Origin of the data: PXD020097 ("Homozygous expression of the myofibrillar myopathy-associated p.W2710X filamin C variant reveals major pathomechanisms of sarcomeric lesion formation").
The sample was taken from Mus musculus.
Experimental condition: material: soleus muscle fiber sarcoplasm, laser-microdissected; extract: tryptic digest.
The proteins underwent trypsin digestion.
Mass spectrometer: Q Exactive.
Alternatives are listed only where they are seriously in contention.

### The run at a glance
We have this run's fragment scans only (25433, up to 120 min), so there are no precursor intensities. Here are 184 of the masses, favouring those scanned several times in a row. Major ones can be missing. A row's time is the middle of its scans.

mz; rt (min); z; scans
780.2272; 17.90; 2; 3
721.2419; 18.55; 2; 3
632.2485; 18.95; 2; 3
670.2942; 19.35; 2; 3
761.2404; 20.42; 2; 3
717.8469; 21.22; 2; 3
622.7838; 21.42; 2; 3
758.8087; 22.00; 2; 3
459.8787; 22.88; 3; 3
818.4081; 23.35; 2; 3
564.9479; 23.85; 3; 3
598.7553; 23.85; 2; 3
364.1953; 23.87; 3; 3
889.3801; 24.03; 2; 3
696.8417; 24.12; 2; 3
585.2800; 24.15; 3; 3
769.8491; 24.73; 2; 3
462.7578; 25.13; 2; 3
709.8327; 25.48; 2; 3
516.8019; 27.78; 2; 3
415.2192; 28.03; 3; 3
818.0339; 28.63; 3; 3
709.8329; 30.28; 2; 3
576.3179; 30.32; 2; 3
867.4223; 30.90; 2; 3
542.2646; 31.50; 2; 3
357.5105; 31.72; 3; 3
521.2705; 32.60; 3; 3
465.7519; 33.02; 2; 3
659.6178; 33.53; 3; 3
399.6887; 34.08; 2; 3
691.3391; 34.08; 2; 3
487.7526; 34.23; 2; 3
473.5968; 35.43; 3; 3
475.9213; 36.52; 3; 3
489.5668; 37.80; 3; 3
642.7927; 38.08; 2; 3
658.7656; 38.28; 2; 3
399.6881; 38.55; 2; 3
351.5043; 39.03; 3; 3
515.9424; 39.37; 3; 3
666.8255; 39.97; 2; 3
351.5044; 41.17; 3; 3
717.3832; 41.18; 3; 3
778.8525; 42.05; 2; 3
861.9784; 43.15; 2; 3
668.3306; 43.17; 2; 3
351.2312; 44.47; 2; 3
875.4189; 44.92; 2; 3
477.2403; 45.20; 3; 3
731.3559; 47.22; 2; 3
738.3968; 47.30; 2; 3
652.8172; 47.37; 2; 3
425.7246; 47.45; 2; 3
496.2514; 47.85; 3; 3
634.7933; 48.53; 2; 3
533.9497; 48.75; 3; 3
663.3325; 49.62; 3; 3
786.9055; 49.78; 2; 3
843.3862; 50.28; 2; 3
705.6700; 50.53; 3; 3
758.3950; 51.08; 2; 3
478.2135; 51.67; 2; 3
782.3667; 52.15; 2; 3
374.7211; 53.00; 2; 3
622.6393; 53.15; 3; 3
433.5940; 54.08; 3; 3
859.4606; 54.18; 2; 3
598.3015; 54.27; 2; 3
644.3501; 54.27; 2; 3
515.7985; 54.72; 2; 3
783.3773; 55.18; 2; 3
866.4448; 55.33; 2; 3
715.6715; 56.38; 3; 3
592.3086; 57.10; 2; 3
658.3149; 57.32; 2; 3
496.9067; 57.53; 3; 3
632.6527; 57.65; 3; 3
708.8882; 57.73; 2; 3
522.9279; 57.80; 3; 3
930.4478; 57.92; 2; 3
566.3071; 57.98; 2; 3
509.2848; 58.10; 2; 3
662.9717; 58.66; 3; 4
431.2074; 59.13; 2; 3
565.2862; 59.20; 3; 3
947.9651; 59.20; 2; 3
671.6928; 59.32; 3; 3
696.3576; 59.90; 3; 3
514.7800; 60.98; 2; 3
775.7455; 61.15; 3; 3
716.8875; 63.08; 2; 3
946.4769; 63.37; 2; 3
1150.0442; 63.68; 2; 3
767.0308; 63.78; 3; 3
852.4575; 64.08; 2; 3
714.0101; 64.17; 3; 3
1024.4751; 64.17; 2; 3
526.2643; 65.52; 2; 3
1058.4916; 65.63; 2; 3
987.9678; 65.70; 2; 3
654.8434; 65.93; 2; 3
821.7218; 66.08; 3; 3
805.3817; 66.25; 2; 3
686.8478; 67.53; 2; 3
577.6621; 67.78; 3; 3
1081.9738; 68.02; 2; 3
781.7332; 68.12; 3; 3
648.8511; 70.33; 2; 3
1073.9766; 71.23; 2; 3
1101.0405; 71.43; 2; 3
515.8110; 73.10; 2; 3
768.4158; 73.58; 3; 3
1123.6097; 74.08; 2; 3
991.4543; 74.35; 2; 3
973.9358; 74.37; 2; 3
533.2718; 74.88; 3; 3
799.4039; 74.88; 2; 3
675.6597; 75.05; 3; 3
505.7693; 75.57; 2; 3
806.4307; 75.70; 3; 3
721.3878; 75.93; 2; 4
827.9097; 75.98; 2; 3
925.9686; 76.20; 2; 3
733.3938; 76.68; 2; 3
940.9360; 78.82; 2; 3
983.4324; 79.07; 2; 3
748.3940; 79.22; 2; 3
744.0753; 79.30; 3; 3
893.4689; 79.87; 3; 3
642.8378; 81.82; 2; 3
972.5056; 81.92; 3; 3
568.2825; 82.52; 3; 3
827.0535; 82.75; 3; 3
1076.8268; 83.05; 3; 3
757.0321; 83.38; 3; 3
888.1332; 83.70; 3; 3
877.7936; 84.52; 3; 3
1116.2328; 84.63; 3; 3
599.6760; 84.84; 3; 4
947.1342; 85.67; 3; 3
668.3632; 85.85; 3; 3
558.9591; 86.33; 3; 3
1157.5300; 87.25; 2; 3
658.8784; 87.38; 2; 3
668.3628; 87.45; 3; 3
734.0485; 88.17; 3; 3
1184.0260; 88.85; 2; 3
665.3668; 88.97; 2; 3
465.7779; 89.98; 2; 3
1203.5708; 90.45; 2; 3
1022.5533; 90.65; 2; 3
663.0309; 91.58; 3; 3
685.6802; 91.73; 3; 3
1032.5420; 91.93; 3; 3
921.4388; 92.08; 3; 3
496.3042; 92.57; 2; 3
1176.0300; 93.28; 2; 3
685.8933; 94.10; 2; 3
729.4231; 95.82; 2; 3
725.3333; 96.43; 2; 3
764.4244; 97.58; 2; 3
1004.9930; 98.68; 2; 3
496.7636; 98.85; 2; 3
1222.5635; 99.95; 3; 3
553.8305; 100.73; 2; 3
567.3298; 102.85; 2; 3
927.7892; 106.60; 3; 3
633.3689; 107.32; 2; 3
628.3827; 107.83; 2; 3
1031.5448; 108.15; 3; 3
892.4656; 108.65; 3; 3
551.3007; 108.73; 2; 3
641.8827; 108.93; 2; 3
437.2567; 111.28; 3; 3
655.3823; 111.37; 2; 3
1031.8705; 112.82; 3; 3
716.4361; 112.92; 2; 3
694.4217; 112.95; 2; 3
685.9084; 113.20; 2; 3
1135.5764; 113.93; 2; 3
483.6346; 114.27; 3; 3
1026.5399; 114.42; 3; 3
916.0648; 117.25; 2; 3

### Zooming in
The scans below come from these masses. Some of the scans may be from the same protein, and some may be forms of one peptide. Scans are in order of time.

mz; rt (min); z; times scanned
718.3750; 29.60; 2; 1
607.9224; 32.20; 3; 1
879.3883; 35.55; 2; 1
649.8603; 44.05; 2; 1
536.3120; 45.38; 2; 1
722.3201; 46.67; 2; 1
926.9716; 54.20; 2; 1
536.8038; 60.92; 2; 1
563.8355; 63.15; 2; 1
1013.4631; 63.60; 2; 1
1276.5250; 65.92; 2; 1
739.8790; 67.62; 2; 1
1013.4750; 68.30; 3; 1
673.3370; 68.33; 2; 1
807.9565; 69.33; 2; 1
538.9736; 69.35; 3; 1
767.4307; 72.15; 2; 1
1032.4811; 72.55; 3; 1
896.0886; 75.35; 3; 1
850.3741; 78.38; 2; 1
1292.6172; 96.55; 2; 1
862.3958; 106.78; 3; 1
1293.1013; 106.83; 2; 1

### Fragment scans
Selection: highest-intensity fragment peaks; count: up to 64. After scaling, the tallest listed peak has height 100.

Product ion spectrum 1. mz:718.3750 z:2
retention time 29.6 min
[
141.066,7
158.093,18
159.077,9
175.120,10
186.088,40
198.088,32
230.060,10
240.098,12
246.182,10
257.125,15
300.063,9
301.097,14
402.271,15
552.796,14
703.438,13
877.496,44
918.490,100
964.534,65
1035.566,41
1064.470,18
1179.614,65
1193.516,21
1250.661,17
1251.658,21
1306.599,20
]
Assignments:
246.182  y_2
402.271  y_3
703.438  y_6
877.496  y_8
964.534  y_9
1035.566  y_10
1179.614  y_12
1250.661  y_13
186.088  b_2
257.125  b_3
552.796  y_11-H2O++
240.098  b_3-NH3
158.093  a_2
141.066  int(SA-H2O)
159.077  int(SA)
1251.658  y_13 iso1
Ranking: {"NAAGSASSSTSLK[Formyl]VK": 0.85}

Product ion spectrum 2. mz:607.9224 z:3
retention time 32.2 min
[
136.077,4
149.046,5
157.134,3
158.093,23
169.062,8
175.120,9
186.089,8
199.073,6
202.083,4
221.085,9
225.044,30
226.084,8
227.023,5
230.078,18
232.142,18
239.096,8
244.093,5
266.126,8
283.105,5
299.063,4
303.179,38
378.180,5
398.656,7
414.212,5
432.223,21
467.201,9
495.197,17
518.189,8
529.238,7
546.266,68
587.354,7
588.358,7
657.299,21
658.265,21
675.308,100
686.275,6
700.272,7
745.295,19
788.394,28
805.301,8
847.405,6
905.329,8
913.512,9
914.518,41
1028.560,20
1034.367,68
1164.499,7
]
Assignments:
175.120  y_1
232.142  y_2
303.179  y_3
432.223  y_4
546.266  y_5
675.308  y_6
788.394  y_7
1164.499  y_10
230.078  b_2
495.197  b_5
658.265  b_6
745.295  b_7
905.329  b_8
1034.367  b_9
158.093  y_1-NH3
414.212  y_4-H2O
529.238  y_5-NH3
657.299  y_6-H2O
283.105  b_3-H2O
239.096  b_5-H2O++
202.083  a_2
467.201  a_5
226.084  int(EN-H2O)
244.093  int(EN)
266.126  int(AGH)
136.077  immonium Y
Ranking: {"[Carbamidomethyl]-GDAGHYSC[Carbamidomethyl]EIENEAGR": 0.70}

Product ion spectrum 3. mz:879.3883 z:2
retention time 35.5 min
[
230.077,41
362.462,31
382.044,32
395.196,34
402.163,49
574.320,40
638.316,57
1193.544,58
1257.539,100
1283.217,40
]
Assignments:
395.196  y_3
638.316  y_6
1257.539  y_12
402.163  b_4
574.320  y_6-CH4SO
1193.544  y_12-CH4SO
230.077  int(ND)
Ranking: {"ATNDVGSDTC[Carbamidomethyl]VGSVTM[Oxidation]K": 0.90}

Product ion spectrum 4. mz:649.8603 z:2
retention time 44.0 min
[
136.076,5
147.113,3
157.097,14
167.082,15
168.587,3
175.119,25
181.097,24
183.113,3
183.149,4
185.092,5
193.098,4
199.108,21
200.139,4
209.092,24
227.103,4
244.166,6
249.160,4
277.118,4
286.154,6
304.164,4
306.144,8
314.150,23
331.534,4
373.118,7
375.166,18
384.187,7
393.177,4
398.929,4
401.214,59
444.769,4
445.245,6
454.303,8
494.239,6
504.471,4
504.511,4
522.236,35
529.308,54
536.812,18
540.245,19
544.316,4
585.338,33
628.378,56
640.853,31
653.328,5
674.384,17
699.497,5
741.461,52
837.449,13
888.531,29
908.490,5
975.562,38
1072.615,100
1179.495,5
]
Assignments:
175.119  y_1
304.164  y_2
401.214  y_3
529.308  y_4
628.378  y_5
741.461  y_6
888.531  y_7
444.769  y_7++
975.562  y_8
1072.615  y_9
536.812  y_9++
585.338  y_10++
227.103  b_2
286.154  y_2-H2O
384.187  y_3-NH3
209.092  b_2-H2O
306.144  b_3-H2O
393.177  b_4-H2O
540.245  b_5-H2O
653.328  b_6-H2O
199.108  a_2
640.853  prec-H2O++
157.097  int(PS-CO)
167.082  int(PS-H2O)
185.092  int(PS)
445.245  int(PSFL)
544.316  int(PSFLV)
Ranking: {"EPPSFLVKPER": 0.99}

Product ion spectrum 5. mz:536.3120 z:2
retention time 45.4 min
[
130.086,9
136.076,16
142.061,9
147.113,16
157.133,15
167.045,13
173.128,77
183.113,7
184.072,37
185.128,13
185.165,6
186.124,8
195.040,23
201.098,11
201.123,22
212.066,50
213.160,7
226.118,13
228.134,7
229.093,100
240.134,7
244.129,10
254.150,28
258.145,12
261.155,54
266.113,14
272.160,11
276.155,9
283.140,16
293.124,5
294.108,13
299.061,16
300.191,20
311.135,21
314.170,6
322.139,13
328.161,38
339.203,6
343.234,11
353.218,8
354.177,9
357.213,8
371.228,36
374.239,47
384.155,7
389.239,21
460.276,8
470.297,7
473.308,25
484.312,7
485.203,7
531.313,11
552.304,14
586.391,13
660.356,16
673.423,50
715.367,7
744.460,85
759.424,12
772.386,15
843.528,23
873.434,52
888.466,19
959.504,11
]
Assignments:
147.113  y_1
261.155  y_2
374.239  y_3
473.308  y_4
586.391  y_5
673.423  y_6
744.460  y_7
843.528  y_8
229.093  b_2
328.161  b_3
130.086  y_1-NH3
244.129  y_2-NH3
357.213  y_3-NH3
212.066  b_2-NH3
311.135  b_3-NH3
201.098  a_2
185.165  int(LV-CO)
213.160  int(LV)
228.134  int(IN)
240.134  int(VAS-H2O)
254.150  int(ASL-H2O)
258.145  int(VAS)
272.160  int(ASL)
300.191  int(SLV)
371.228  int(VASL)
Ranking: {"NNVASLVINK": 0.99}
Apparently also in the isolation window: SITGYYLEK, charge 2, m/z 537.28; its peaks: b_2 201.123, y_2 276.155, y_3 389.239, y_4 552.304, y_5 715.367, y_6 772.386, y_7 873.434

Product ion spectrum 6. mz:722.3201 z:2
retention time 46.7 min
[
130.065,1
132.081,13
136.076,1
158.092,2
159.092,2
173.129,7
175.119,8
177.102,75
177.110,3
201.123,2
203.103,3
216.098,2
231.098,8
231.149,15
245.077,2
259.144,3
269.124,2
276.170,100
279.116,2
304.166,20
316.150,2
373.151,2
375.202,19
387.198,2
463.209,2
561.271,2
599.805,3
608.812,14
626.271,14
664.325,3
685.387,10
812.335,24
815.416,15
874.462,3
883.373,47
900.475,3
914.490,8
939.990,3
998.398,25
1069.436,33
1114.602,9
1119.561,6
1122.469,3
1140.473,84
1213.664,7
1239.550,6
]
Assignments:
175.119  y_1
463.209  y_3
626.271  y_4
812.335  y_6
883.373  y_7
998.398  y_8
1069.436  y_9
1140.473  y_10
1239.550  y_11
304.166  b_2
375.202  b_3
561.271  b_5
158.092  y_1-NH3
1122.469  y_10-H2O
177.102  a_1
276.170  a_2
136.076  immonium Y
Ranking: {"[Carbamidomethyl]-FVAADAGEYQC[Carbamidomethyl]R": 0.85}

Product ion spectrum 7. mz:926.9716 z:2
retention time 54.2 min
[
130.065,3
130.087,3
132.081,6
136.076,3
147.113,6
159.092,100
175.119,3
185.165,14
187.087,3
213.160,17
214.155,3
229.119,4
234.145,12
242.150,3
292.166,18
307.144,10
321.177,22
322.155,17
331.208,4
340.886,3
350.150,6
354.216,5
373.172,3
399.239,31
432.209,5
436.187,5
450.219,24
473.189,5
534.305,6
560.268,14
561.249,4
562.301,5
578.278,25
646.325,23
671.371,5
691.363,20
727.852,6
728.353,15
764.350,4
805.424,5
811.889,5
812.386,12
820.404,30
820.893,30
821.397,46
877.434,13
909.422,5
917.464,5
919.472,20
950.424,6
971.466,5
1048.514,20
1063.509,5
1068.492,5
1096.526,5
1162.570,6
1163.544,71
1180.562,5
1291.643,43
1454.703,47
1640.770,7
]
Assignments:
147.113  y_1
234.145  y_2
321.177  y_3
450.219  y_4
578.278  y_5
691.363  y_6
820.404  y_7
919.472  y_8
1048.514  y_9
1163.544  y_10
1291.643  y_11
646.325  y_11++
1454.703  y_12
727.852  y_12++
1640.770  y_13
820.893  y_13++
877.434  y_14++
213.160  b_2
399.239  b_3
562.301  b_4
805.424  b_6
1162.570  b_9
130.087  y_1-NH3
432.209  y_4-H2O
560.268  y_5-H2O
561.249  y_5-NH3
811.889  y_13-H2O++
812.386  y_13-NH3++
185.165  a_2
534.305  a_4
214.155  int(IQ-CO)
229.119  int(EV)
242.150  int(IQ)
292.166  int(YK)
322.155  int(WY-CO)
350.150  int(WY)
373.172  int(KDE)
473.189  int(DEVE)
136.076  immonium Y
159.092  immonium W
821.397  y_13++ iso1
Ranking: {"VLWYKDEVEIQESSK": 0.99}

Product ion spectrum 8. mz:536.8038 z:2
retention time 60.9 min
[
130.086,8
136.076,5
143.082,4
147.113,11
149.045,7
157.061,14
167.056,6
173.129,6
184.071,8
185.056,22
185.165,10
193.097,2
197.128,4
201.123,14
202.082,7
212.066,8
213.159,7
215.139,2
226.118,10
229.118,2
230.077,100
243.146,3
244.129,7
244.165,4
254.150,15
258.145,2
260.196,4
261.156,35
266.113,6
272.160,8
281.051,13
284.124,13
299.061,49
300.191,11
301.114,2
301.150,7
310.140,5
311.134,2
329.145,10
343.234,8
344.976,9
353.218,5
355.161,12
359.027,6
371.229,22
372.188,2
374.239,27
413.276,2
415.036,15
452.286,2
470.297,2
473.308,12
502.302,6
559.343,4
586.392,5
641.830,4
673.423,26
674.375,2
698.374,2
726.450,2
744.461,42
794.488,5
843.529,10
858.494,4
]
Compared with scan 5, the neutral mass is about 0.98 Da heavier. The peaks in common include that scan's y_1, y_2, y_3, y_4, y_5, y_6, y_7 and y_8. Shifted by that mass: that scan's b_2 to 230.077, b_3 to 329.145.
Assignments:
147.113  y_1
261.156  y_2
374.239  y_3
473.308  y_4
586.392  y_5
673.423  y_6
744.461  y_7
843.529  y_8
230.077  b_2
329.145  b_3
130.086  y_1-NH3
243.146  y_2-H2O
244.129  y_2-NH3
726.450  y_7-H2O
212.066  b_2-H2O
311.134  b_3-H2O
202.082  a_2
301.150  a_3
173.129  int(SL-CO)
185.165  int(LV-CO)
201.123  int(SL)
213.159  int(LV)
254.150  int(ASL-H2O)
258.145  int(VAS)
272.160  int(ASL)
300.191  int(SLV)
371.229  int(VASL)
372.188  int(NVAS)
413.276  int(SLVI)
Ranking: {"N[Deamidated]NVASLVINK": 0.50, "NN[Deamidated]VASLVINK": 0.50}
These differ only in where the modification sits.

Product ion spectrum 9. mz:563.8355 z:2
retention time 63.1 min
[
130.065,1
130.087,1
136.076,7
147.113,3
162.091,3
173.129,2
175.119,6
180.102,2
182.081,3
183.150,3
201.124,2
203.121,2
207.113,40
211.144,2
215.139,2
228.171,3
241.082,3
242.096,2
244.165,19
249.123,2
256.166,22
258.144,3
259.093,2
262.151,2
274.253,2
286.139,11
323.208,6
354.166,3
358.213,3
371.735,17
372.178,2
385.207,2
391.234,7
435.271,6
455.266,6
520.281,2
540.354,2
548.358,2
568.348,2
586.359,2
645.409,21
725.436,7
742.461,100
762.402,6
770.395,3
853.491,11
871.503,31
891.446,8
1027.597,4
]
Assignments:
175.119  y_1
435.271  y_3
548.358  y_4
645.409  y_5
323.208  y_5++
742.461  y_6
371.735  y_6++
871.503  y_7
1027.597  y_8
256.166  b_2
385.207  b_3
725.436  y_6-NH3
853.491  y_7-H2O
228.171  a_2
183.150  int(PI-CO)
211.144  int(PI)
258.144  int(K[Formyl]E-CO)
286.139  int(K[Formyl]E)
358.213  int(PIF)
455.266  int(PPIF)
568.348  int(PPIFI)
Ranking: {"VK[Formyl]EPPIFIR": 0.90}

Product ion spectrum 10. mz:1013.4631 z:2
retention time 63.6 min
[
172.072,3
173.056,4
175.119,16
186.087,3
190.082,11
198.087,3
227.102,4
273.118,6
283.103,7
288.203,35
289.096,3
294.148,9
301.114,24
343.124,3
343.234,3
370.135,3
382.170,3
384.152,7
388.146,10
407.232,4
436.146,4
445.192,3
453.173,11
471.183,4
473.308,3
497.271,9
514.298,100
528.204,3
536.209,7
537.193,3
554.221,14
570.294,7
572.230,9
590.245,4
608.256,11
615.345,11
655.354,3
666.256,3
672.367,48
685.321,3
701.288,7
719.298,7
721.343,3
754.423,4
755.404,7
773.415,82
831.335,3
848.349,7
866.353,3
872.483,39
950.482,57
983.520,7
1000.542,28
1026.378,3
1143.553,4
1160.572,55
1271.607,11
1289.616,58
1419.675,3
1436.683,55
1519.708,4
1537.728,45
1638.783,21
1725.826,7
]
Assignments:
175.119  y_1
288.203  y_2
514.298  y_4
615.345  y_5
672.367  y_6
773.415  y_7
872.483  y_8
1000.542  y_9
1160.572  y_10
1289.616  y_11
1436.683  y_12
1537.728  y_13
1638.783  y_14
173.056  b_2
301.114  b_3
388.146  b_4
590.245  b_6
866.353  b_8
1026.378  b_9
497.271  y_4-NH3
755.404  y_7-H2O
983.520  y_9-NH3
1143.553  y_10-NH3
1271.607  y_11-H2O
1519.708  y_13-H2O
283.103  b_3-H2O
370.135  b_4-H2O
471.183  b_5-H2O
572.230  b_6-H2O
719.298  b_7-H2O
848.349  b_8-H2O
273.118  a_3
186.087  int(GQ)
227.102  int(PE)
289.096  int(C[Carbamidomethyl]Q)
Ranking: {"N[Deamidated]GQSTTFEC[Carbamidomethyl]QVTGTPEIR": 0.98}

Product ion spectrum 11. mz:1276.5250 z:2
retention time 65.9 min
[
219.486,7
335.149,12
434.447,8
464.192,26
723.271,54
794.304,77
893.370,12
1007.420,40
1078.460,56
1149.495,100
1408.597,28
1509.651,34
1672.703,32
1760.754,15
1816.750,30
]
Assignments:
335.149  y_2
464.192  y_3
723.271  y_6
794.304  y_7
893.370  y_8
1007.420  y_9
1078.460  y_10
1149.495  y_11
1408.597  y_13
1509.651  y_14
1672.703  y_15
1816.750  y_17
Ranking: {"SLDSSDMGSYTC[Carbamidomethyl]VAANVAGSDEC[Carbamidomethyl]R": 0.99}

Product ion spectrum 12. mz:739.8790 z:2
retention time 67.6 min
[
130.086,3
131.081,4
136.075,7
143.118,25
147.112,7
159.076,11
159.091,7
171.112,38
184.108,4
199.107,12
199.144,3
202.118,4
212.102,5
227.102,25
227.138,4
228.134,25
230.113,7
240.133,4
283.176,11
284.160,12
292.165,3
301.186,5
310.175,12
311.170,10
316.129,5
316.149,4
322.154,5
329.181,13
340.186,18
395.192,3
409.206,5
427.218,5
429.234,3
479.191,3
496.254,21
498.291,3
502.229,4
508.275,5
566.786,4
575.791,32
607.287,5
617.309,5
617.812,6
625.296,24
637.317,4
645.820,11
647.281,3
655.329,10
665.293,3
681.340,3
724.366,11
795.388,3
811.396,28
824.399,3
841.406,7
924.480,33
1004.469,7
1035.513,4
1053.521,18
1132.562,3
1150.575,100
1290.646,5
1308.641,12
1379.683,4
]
Assignments:
147.112  y_1
310.175  y_2
496.254  y_3
625.296  y_4
724.366  y_5
811.396  y_6
924.480  y_7
1053.521  y_8
1150.575  y_9
575.791  y_9++
1308.641  y_11
1379.683  y_12
171.112  b_2
228.134  b_3
329.181  b_4
130.086  y_1-NH3
292.165  y_2-H2O
607.287  y_4-H2O
1035.513  y_8-H2O
1132.562  y_9-H2O
566.786  y_9-H2O++
617.309  y_10-H2O++
645.820  y_11-H2O++
681.340  y_12-H2O++
311.170  b_4-H2O
143.118  a_2
301.186  a_4
131.081  int(GT-CO)
159.076  int(GT)
199.107  int(TP)
212.102  int(AGT-H2O)
227.102  int(PE)
230.113  int(AGT)
316.129  int(EW)
316.149  int(SVE)
340.186  int(PEL)
427.218  int(PELS)
429.234  int(ELSV)
479.191  int(EWY)
502.229  int(SVEW)
655.329  int(PELSVE)
136.075  immonium Y
159.091  immonium W
617.812  y_10-H2O++ iso1
Ranking: {"VAGTPELSVEWYK": 0.99}

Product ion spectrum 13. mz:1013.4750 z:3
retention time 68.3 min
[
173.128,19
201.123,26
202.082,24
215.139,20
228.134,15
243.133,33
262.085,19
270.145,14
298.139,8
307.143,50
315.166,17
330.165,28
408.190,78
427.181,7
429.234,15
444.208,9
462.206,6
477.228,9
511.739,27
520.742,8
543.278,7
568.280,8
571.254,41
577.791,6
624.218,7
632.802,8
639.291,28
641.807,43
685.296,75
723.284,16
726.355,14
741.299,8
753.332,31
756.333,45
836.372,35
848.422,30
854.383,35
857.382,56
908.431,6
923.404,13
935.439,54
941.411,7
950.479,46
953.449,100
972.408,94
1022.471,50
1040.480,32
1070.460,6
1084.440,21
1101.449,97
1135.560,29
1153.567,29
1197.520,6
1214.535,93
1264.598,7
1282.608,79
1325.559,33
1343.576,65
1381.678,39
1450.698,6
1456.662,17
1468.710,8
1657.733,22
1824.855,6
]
Assignments:
307.143  y_2
408.190  y_3
571.254  y_4
685.296  y_5
756.333  y_6
857.382  y_7
972.408  y_8
1101.449  y_9
1214.535  y_10
1343.576  y_11
1456.662  y_12
1657.733  y_14
639.291  b_5
753.332  b_6
854.383  b_7
953.449  b_8
477.228  b_8++
1040.480  b_9
520.742  b_9++
1153.567  b_10
1282.608  b_11
641.807  b_11++
1381.678  b_12
1468.710  b_13
848.422  b_15++
1325.559  y_11-H2O
836.372  b_7-H2O
935.439  b_8-H2O
1022.471  b_9-H2O
511.739  b_9-H2O++
1135.560  b_10-H2O
568.280  b_10-H2O++
1264.598  b_11-H2O
632.802  b_11-H2O++
1450.698  b_13-H2O
173.128  int(TV-CO)
201.123  int(TV)
202.082  int(SN)
215.139  int(LE-CO)
228.134  int(NL)
243.133  int(LE)
262.085  int(TC[Carbamidomethyl])
315.166  int(NTV)
330.165  int(SLE)
429.234  int(VSLE)
444.208  int(ENTV)
Ranking: {"LVC[Carbamidomethyl]HENTVSLEVSNLELEDTANYTC[Carbamidomethyl]K": 0.99}

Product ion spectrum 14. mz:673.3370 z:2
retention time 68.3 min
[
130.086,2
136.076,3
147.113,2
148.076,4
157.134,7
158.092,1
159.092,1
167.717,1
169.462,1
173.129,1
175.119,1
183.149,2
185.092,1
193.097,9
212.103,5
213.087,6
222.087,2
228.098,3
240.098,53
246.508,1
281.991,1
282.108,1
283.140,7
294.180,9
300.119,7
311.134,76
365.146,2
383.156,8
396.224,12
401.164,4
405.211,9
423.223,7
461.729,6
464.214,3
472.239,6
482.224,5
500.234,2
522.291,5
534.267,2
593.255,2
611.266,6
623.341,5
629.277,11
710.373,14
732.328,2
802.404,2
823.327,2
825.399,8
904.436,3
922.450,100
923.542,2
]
Assignments:
147.113  y_1
294.180  y_2
423.223  y_3
522.291  y_4
623.341  y_5
710.373  y_6
825.399  y_7
922.450  y_8
461.729  y_8++
240.098  b_2
311.134  b_3
130.086  y_1-NH3
405.211  y_3-H2O
904.436  y_8-H2O
222.087  b_2-H2O
212.103  a_2
283.140  a_3
185.092  int(PD-CO)
213.087  int(PD)
282.108  int(PDS-H2O)
300.119  int(PDS)
401.164  int(PDST)
500.234  int(PDSTV)
629.277  int(PDSTVE)
Ranking: {"[Gln->pyro-Glu]-QQAIPDSTVEFK": 0.99}

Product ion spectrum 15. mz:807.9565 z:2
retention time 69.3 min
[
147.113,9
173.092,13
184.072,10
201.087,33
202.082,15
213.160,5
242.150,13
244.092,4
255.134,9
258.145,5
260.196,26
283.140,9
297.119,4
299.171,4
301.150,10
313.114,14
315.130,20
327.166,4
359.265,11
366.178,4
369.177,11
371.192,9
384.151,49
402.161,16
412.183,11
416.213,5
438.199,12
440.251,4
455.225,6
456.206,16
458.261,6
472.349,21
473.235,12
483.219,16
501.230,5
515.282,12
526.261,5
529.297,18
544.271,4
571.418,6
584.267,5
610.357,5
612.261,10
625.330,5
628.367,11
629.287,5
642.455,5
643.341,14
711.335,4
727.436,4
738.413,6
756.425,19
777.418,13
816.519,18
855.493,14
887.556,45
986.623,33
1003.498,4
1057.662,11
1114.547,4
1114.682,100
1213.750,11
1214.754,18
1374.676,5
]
Assignments:
147.113  y_1
260.196  y_2
359.265  y_3
472.349  y_4
571.418  y_5
642.455  y_6
816.519  y_8
887.556  y_9
986.623  y_10
1057.662  y_11
1114.682  y_12
1213.750  y_13
201.087  b_2
315.130  b_3
402.161  b_4
501.230  b_5
629.287  b_7
297.119  b_3-H2O
384.151  b_4-H2O
483.219  b_5-H2O
612.261  b_7-NH3
711.335  b_8-NH3
173.092  a_2
473.235  a_5
184.072  int(NS-H2O)
202.082  int(NS)
213.160  int(VL)
242.150  int(AVA)
244.092  int(EN)
258.145  int(VAS)
283.140  int(NSV-H2O)
299.171  int(GAVA)
301.150  int(NSV)
Ranking: {"AENSVGAVASSAVLVIK": 0.99}

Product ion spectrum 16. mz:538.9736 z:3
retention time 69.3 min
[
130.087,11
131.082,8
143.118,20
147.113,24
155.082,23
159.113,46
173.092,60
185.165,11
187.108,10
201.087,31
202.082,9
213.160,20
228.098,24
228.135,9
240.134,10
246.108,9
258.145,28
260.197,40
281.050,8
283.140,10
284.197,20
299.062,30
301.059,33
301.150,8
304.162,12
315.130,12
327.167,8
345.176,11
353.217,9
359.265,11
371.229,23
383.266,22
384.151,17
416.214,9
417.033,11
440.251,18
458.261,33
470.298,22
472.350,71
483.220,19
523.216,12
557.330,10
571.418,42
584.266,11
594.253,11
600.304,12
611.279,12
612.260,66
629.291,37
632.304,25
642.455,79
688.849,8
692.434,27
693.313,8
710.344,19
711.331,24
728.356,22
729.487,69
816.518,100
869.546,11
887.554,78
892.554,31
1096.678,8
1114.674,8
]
The same neutral mass as scan 15, at another charge and at about the same time. Shared peaks include scan 15's y_2, y_3, y_4, y_5, y_6, y_8, y_9 and y_12.
Assignments:
147.113  y_1
260.197  y_2
359.265  y_3
472.350  y_4
571.418  y_5
642.455  y_6
729.487  y_7
816.518  y_8
887.554  y_9
1114.674  y_12
201.087  b_2
315.130  b_3
629.291  b_7
728.356  b_8
130.087  y_1-NH3
869.546  y_9-H2O
1096.678  y_12-H2O
384.151  b_4-H2O
483.220  b_5-H2O
611.279  b_7-H2O
612.260  b_7-NH3
710.344  b_8-H2O
711.331  b_8-NH3
173.092  a_2
159.113  int(SV-CO)
185.165  int(VL-CO)
187.108  int(SV)
202.082  int(NS)
213.160  int(VL)
228.098  int(ASS-H2O)
228.135  int(VGA)
240.134  int(VAS-H2O)
246.108  int(ASS)
258.145  int(VAS)
283.140  int(NSV-H2O)
284.197  int(AVL)
301.150  int(NSV)
345.176  int(VASS)
371.229  int(SAVL)
383.266  int(AVLV)
Ranking: {"AENSVGAVASSAVLVIK": 0.99}

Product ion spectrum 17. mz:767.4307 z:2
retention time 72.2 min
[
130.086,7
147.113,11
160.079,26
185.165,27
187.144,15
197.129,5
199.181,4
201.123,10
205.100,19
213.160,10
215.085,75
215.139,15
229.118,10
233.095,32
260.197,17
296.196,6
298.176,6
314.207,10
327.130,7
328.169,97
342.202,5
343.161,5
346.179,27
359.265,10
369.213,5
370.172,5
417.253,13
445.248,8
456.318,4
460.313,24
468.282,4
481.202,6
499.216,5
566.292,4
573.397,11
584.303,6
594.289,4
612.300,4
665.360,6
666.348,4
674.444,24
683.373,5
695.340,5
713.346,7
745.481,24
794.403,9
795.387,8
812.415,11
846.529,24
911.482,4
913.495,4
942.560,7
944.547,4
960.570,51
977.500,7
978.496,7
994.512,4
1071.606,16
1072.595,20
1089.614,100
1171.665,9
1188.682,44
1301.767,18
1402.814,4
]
Assignments:
147.113  y_1
260.197  y_2
359.265  y_3
460.313  y_4
573.397  y_5
674.444  y_6
745.481  y_7
846.529  y_8
960.570  y_9
1089.614  y_10
1188.682  y_11
1301.767  y_12
1402.814  y_13
233.095  b_2
346.179  b_3
445.248  b_4
130.086  y_1-NH3
942.560  y_9-H2O
1071.606  y_10-H2O
1072.595  y_10-NH3
1171.665  y_11-NH3
215.085  b_2-H2O
328.169  b_3-H2O
205.100  a_2
417.253  a_4
185.165  int(LV-CO)
187.144  int(TL-CO)
197.129  int(TL-H2O)
201.123  int(TV)
213.160  int(LV)
215.139  int(TL)
229.118  int(VE)
296.196  int(TLV-H2O)
314.207  int(TLV)
342.202  int(LVE)
343.161  int(VEN)
Ranking: {"MTLVENTATLTVLK": 0.99}

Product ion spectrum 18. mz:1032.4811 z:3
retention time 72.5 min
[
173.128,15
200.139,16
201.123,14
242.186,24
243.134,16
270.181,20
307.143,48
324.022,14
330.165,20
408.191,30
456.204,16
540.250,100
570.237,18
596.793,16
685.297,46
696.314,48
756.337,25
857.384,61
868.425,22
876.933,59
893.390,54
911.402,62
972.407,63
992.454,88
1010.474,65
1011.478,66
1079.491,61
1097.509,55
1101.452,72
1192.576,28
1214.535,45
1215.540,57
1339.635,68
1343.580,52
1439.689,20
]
Against scan 13, this peptide measures about 57.02 Da heavier. Shared peaks include scan 13's y_3, y_5, y_6, y_7, y_8, y_9, y_10 and y_11. Shifted by that mass: scan 13's b_5 to 696.314, b_7 to 911.402, b_8 to 1010.474, b_9 to 1097.509, b_11 to 1339.635.
Assignments:
307.143  y_2
408.191  y_3
685.297  y_5
756.337  y_6
857.384  y_7
972.407  y_8
1101.452  y_9
1214.535  y_10
1343.580  y_11
270.181  b_2
696.314  b_5
911.402  b_7
456.204  b_7++
1010.474  b_8
1097.509  b_9
1339.635  b_11
876.933  b_15++
893.390  b_7-H2O
992.454  b_8-H2O
1079.491  b_9-H2O
540.250  b_9-H2O++
1192.576  b_10-H2O
596.793  b_10-H2O++
868.425  b_15-NH3++
242.186  a_2
173.128  int(TV-CO)
201.123  int(TV)
243.134  int(LE)
330.165  int(SLE)
1011.478  b_8 iso1
1215.540  y_10 iso1
Ranking: {"[Carbamidomethyl]-LVC[Carbamidomethyl]HENTVSLEVSNLELEDTANYTC[Carbamidomethyl]K": 0.75}

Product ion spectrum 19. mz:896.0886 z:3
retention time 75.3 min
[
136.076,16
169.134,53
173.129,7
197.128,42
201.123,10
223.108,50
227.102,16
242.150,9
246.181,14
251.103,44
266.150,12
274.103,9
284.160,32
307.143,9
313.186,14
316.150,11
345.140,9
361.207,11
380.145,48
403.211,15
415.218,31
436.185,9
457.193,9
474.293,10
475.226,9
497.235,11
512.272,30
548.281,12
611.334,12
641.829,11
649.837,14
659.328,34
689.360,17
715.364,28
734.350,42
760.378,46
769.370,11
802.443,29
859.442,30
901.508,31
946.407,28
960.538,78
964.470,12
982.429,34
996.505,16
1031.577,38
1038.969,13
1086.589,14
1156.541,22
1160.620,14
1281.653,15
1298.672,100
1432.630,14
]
Assignments:
403.211  y_3
659.328  y_6
760.378  y_7
859.442  y_8
996.505  y_9
1156.541  y_10
946.407  y_17++
197.128  b_2
284.160  b_3
512.272  b_5
611.334  b_6
266.150  b_3-H2O
169.134  a_2
242.150  int(IAG)
274.103  int(GES)
316.150  int(SID)
345.140  int(AGES)
415.218  int(VSID)
Ranking: {"PVSIDVIAGESADFEC[Carbamidomethyl]HVTGAQPMR": 0.99}

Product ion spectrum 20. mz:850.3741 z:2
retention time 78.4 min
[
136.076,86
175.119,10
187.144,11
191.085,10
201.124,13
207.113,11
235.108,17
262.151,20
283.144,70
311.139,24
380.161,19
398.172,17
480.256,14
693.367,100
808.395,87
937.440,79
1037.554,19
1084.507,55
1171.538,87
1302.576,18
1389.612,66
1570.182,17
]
Assignments:
175.119  y_1
480.256  y_4
693.367  y_6
808.395  y_7
937.440  y_8
1084.507  y_9
1171.538  y_10
1302.576  y_11
1389.612  y_12
311.139  b_2
398.172  b_3
380.161  b_3-H2O
283.144  a_2
207.113  int(FS-CO)
235.108  int(FS)
136.076  immonium Y
Ranking: {"YFSMSFEN[Deamidated]NVASFR": 0.95}

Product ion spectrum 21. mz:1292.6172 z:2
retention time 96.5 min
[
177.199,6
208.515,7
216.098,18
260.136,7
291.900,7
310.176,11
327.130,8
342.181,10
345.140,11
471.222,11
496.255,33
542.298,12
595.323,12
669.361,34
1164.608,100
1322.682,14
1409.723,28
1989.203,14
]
Assignments:
310.176  y_2
496.255  y_3
595.323  y_4
1164.608  y_9
1322.682  y_11
216.098  b_2
345.140  b_3
327.130  b_3-H2O
342.181  int(PPF)
471.222  int(PPFE)
669.361  int(PPFEVV)
Ranking: {"NTEVSLEC[Carbamidomethyl]ELSGTPPFEVVWYK": 0.90}

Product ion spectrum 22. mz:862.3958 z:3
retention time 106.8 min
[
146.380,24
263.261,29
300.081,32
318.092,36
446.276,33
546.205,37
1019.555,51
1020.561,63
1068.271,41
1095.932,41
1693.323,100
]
Assignments:
446.276  y_3
1019.555  y_8
318.092  b_3
546.205  b_5
300.081  b_3-H2O
1020.561  y_8 iso1
Ranking: {"DSDVELEC[Carbamidomethyl]EVMGTTPFEVTWLK": 0.60}

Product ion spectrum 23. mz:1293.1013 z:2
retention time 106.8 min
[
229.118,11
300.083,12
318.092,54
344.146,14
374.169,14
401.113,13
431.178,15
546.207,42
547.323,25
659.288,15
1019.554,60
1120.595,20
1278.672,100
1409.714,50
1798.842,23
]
Assignments:
547.323  y_4
1019.554  y_8
1120.595  y_9
1278.672  y_11
1409.714  y_12
318.092  b_3
546.207  b_5
659.288  b_6
300.083  b_3-H2O
229.118  int(VE)
344.146  int(DVE)
374.169  int(PFE)
431.178  int(SDVE)
Ranking: {"DSDVELEC[Carbamidomethyl]EVMGTTPFEVTWLK": 0.90}

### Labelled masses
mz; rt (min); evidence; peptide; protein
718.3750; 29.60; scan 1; NAAGSASSSTSLK[Formyl]VK; Ttn
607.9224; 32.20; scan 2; [Carbamidomethyl]-GDAGHYSC[Carbamidomethyl]EIENEAGR (uncertain); Ttn, if the peptide is right
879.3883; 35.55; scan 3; ATNDVGSDTC[Carbamidomethyl]VGSVTM[Oxidation]K; Ttn
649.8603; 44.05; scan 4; EPPSFLVKPER; Ttn
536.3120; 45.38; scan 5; NNVASLVINK; Ttn
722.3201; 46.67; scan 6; [Carbamidomethyl]-FVAADAGEYQC[Carbamidomethyl]R; Ttn
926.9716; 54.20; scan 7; VLWYKDEVEIQESSK; Ttn
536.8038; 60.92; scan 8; N[Deamidated]NVASLVINK (site uncertain); Ttn
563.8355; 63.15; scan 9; VK[Formyl]EPPIFIR; Ttn
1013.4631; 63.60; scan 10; N[Deamidated]GQSTTFEC[Carbamidomethyl]QVTGTPEIR; Ttn
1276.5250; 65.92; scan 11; SLDSSDMGSYTC[Carbamidomethyl]VAANVAGSDEC[Carbamidomethyl]R; Ttn
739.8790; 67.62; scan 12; VAGTPELSVEWYK; Ttn
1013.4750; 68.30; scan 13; LVC[Carbamidomethyl]HENTVSLEVSNLELEDTANYTC[Carbamidomethyl]K; Ttn
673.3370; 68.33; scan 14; [Gln->pyro-Glu]-QQAIPDSTVEFK; Ttn
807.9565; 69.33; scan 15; AENSVGAVASSAVLVIK; Ttn
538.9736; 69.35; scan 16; AENSVGAVASSAVLVIK; Ttn
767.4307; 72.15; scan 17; MTLVENTATLTVLK; Ttn
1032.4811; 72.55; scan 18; [Carbamidomethyl]-LVC[Carbamidomethyl]HENTVSLEVSNLELEDTANYTC[Carbamidomethyl]K (uncertain); Ttn, if the peptide is right
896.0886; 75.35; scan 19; PVSIDVIAGESADFEC[Carbamidomethyl]HVTGAQPMR; Ttn
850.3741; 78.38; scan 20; YFSMSFEN[Deamidated]NVASFR; Ttn
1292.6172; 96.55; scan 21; NTEVSLEC[Carbamidomethyl]ELSGTPPFEVVWYK; Ttn
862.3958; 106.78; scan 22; DSDVELEC[Carbamidomethyl]EVMGTTPFEVTWLK (uncertain); Ttn, if the peptide is right
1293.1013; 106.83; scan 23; DSDVELEC[Carbamidomethyl]EVMGTTPFEVTWLK; Ttn

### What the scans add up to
- Scans 1, 3, 4, 5, 6, 7, 8, 9, 10, 11, 12, 13, 14, 15, 16, 17, 19, 20, 21 and 23: 18 peptides of Titin (Ttn, A2ASS6). These scans cover residues 5343-5354, 5763-5780, 5839-5847, 5857-5878, 6074-6087, 6173-6198, 6216-6238, 6419-6440, 6615-6627, 6749-6772, 7165-7189, 7960-7969, 7982-7998, 8148-8161, 8225-8239, 8270-8284 and 8361-8377 of its 35213 residues. Scans 2, 18 and 22 may belong here too.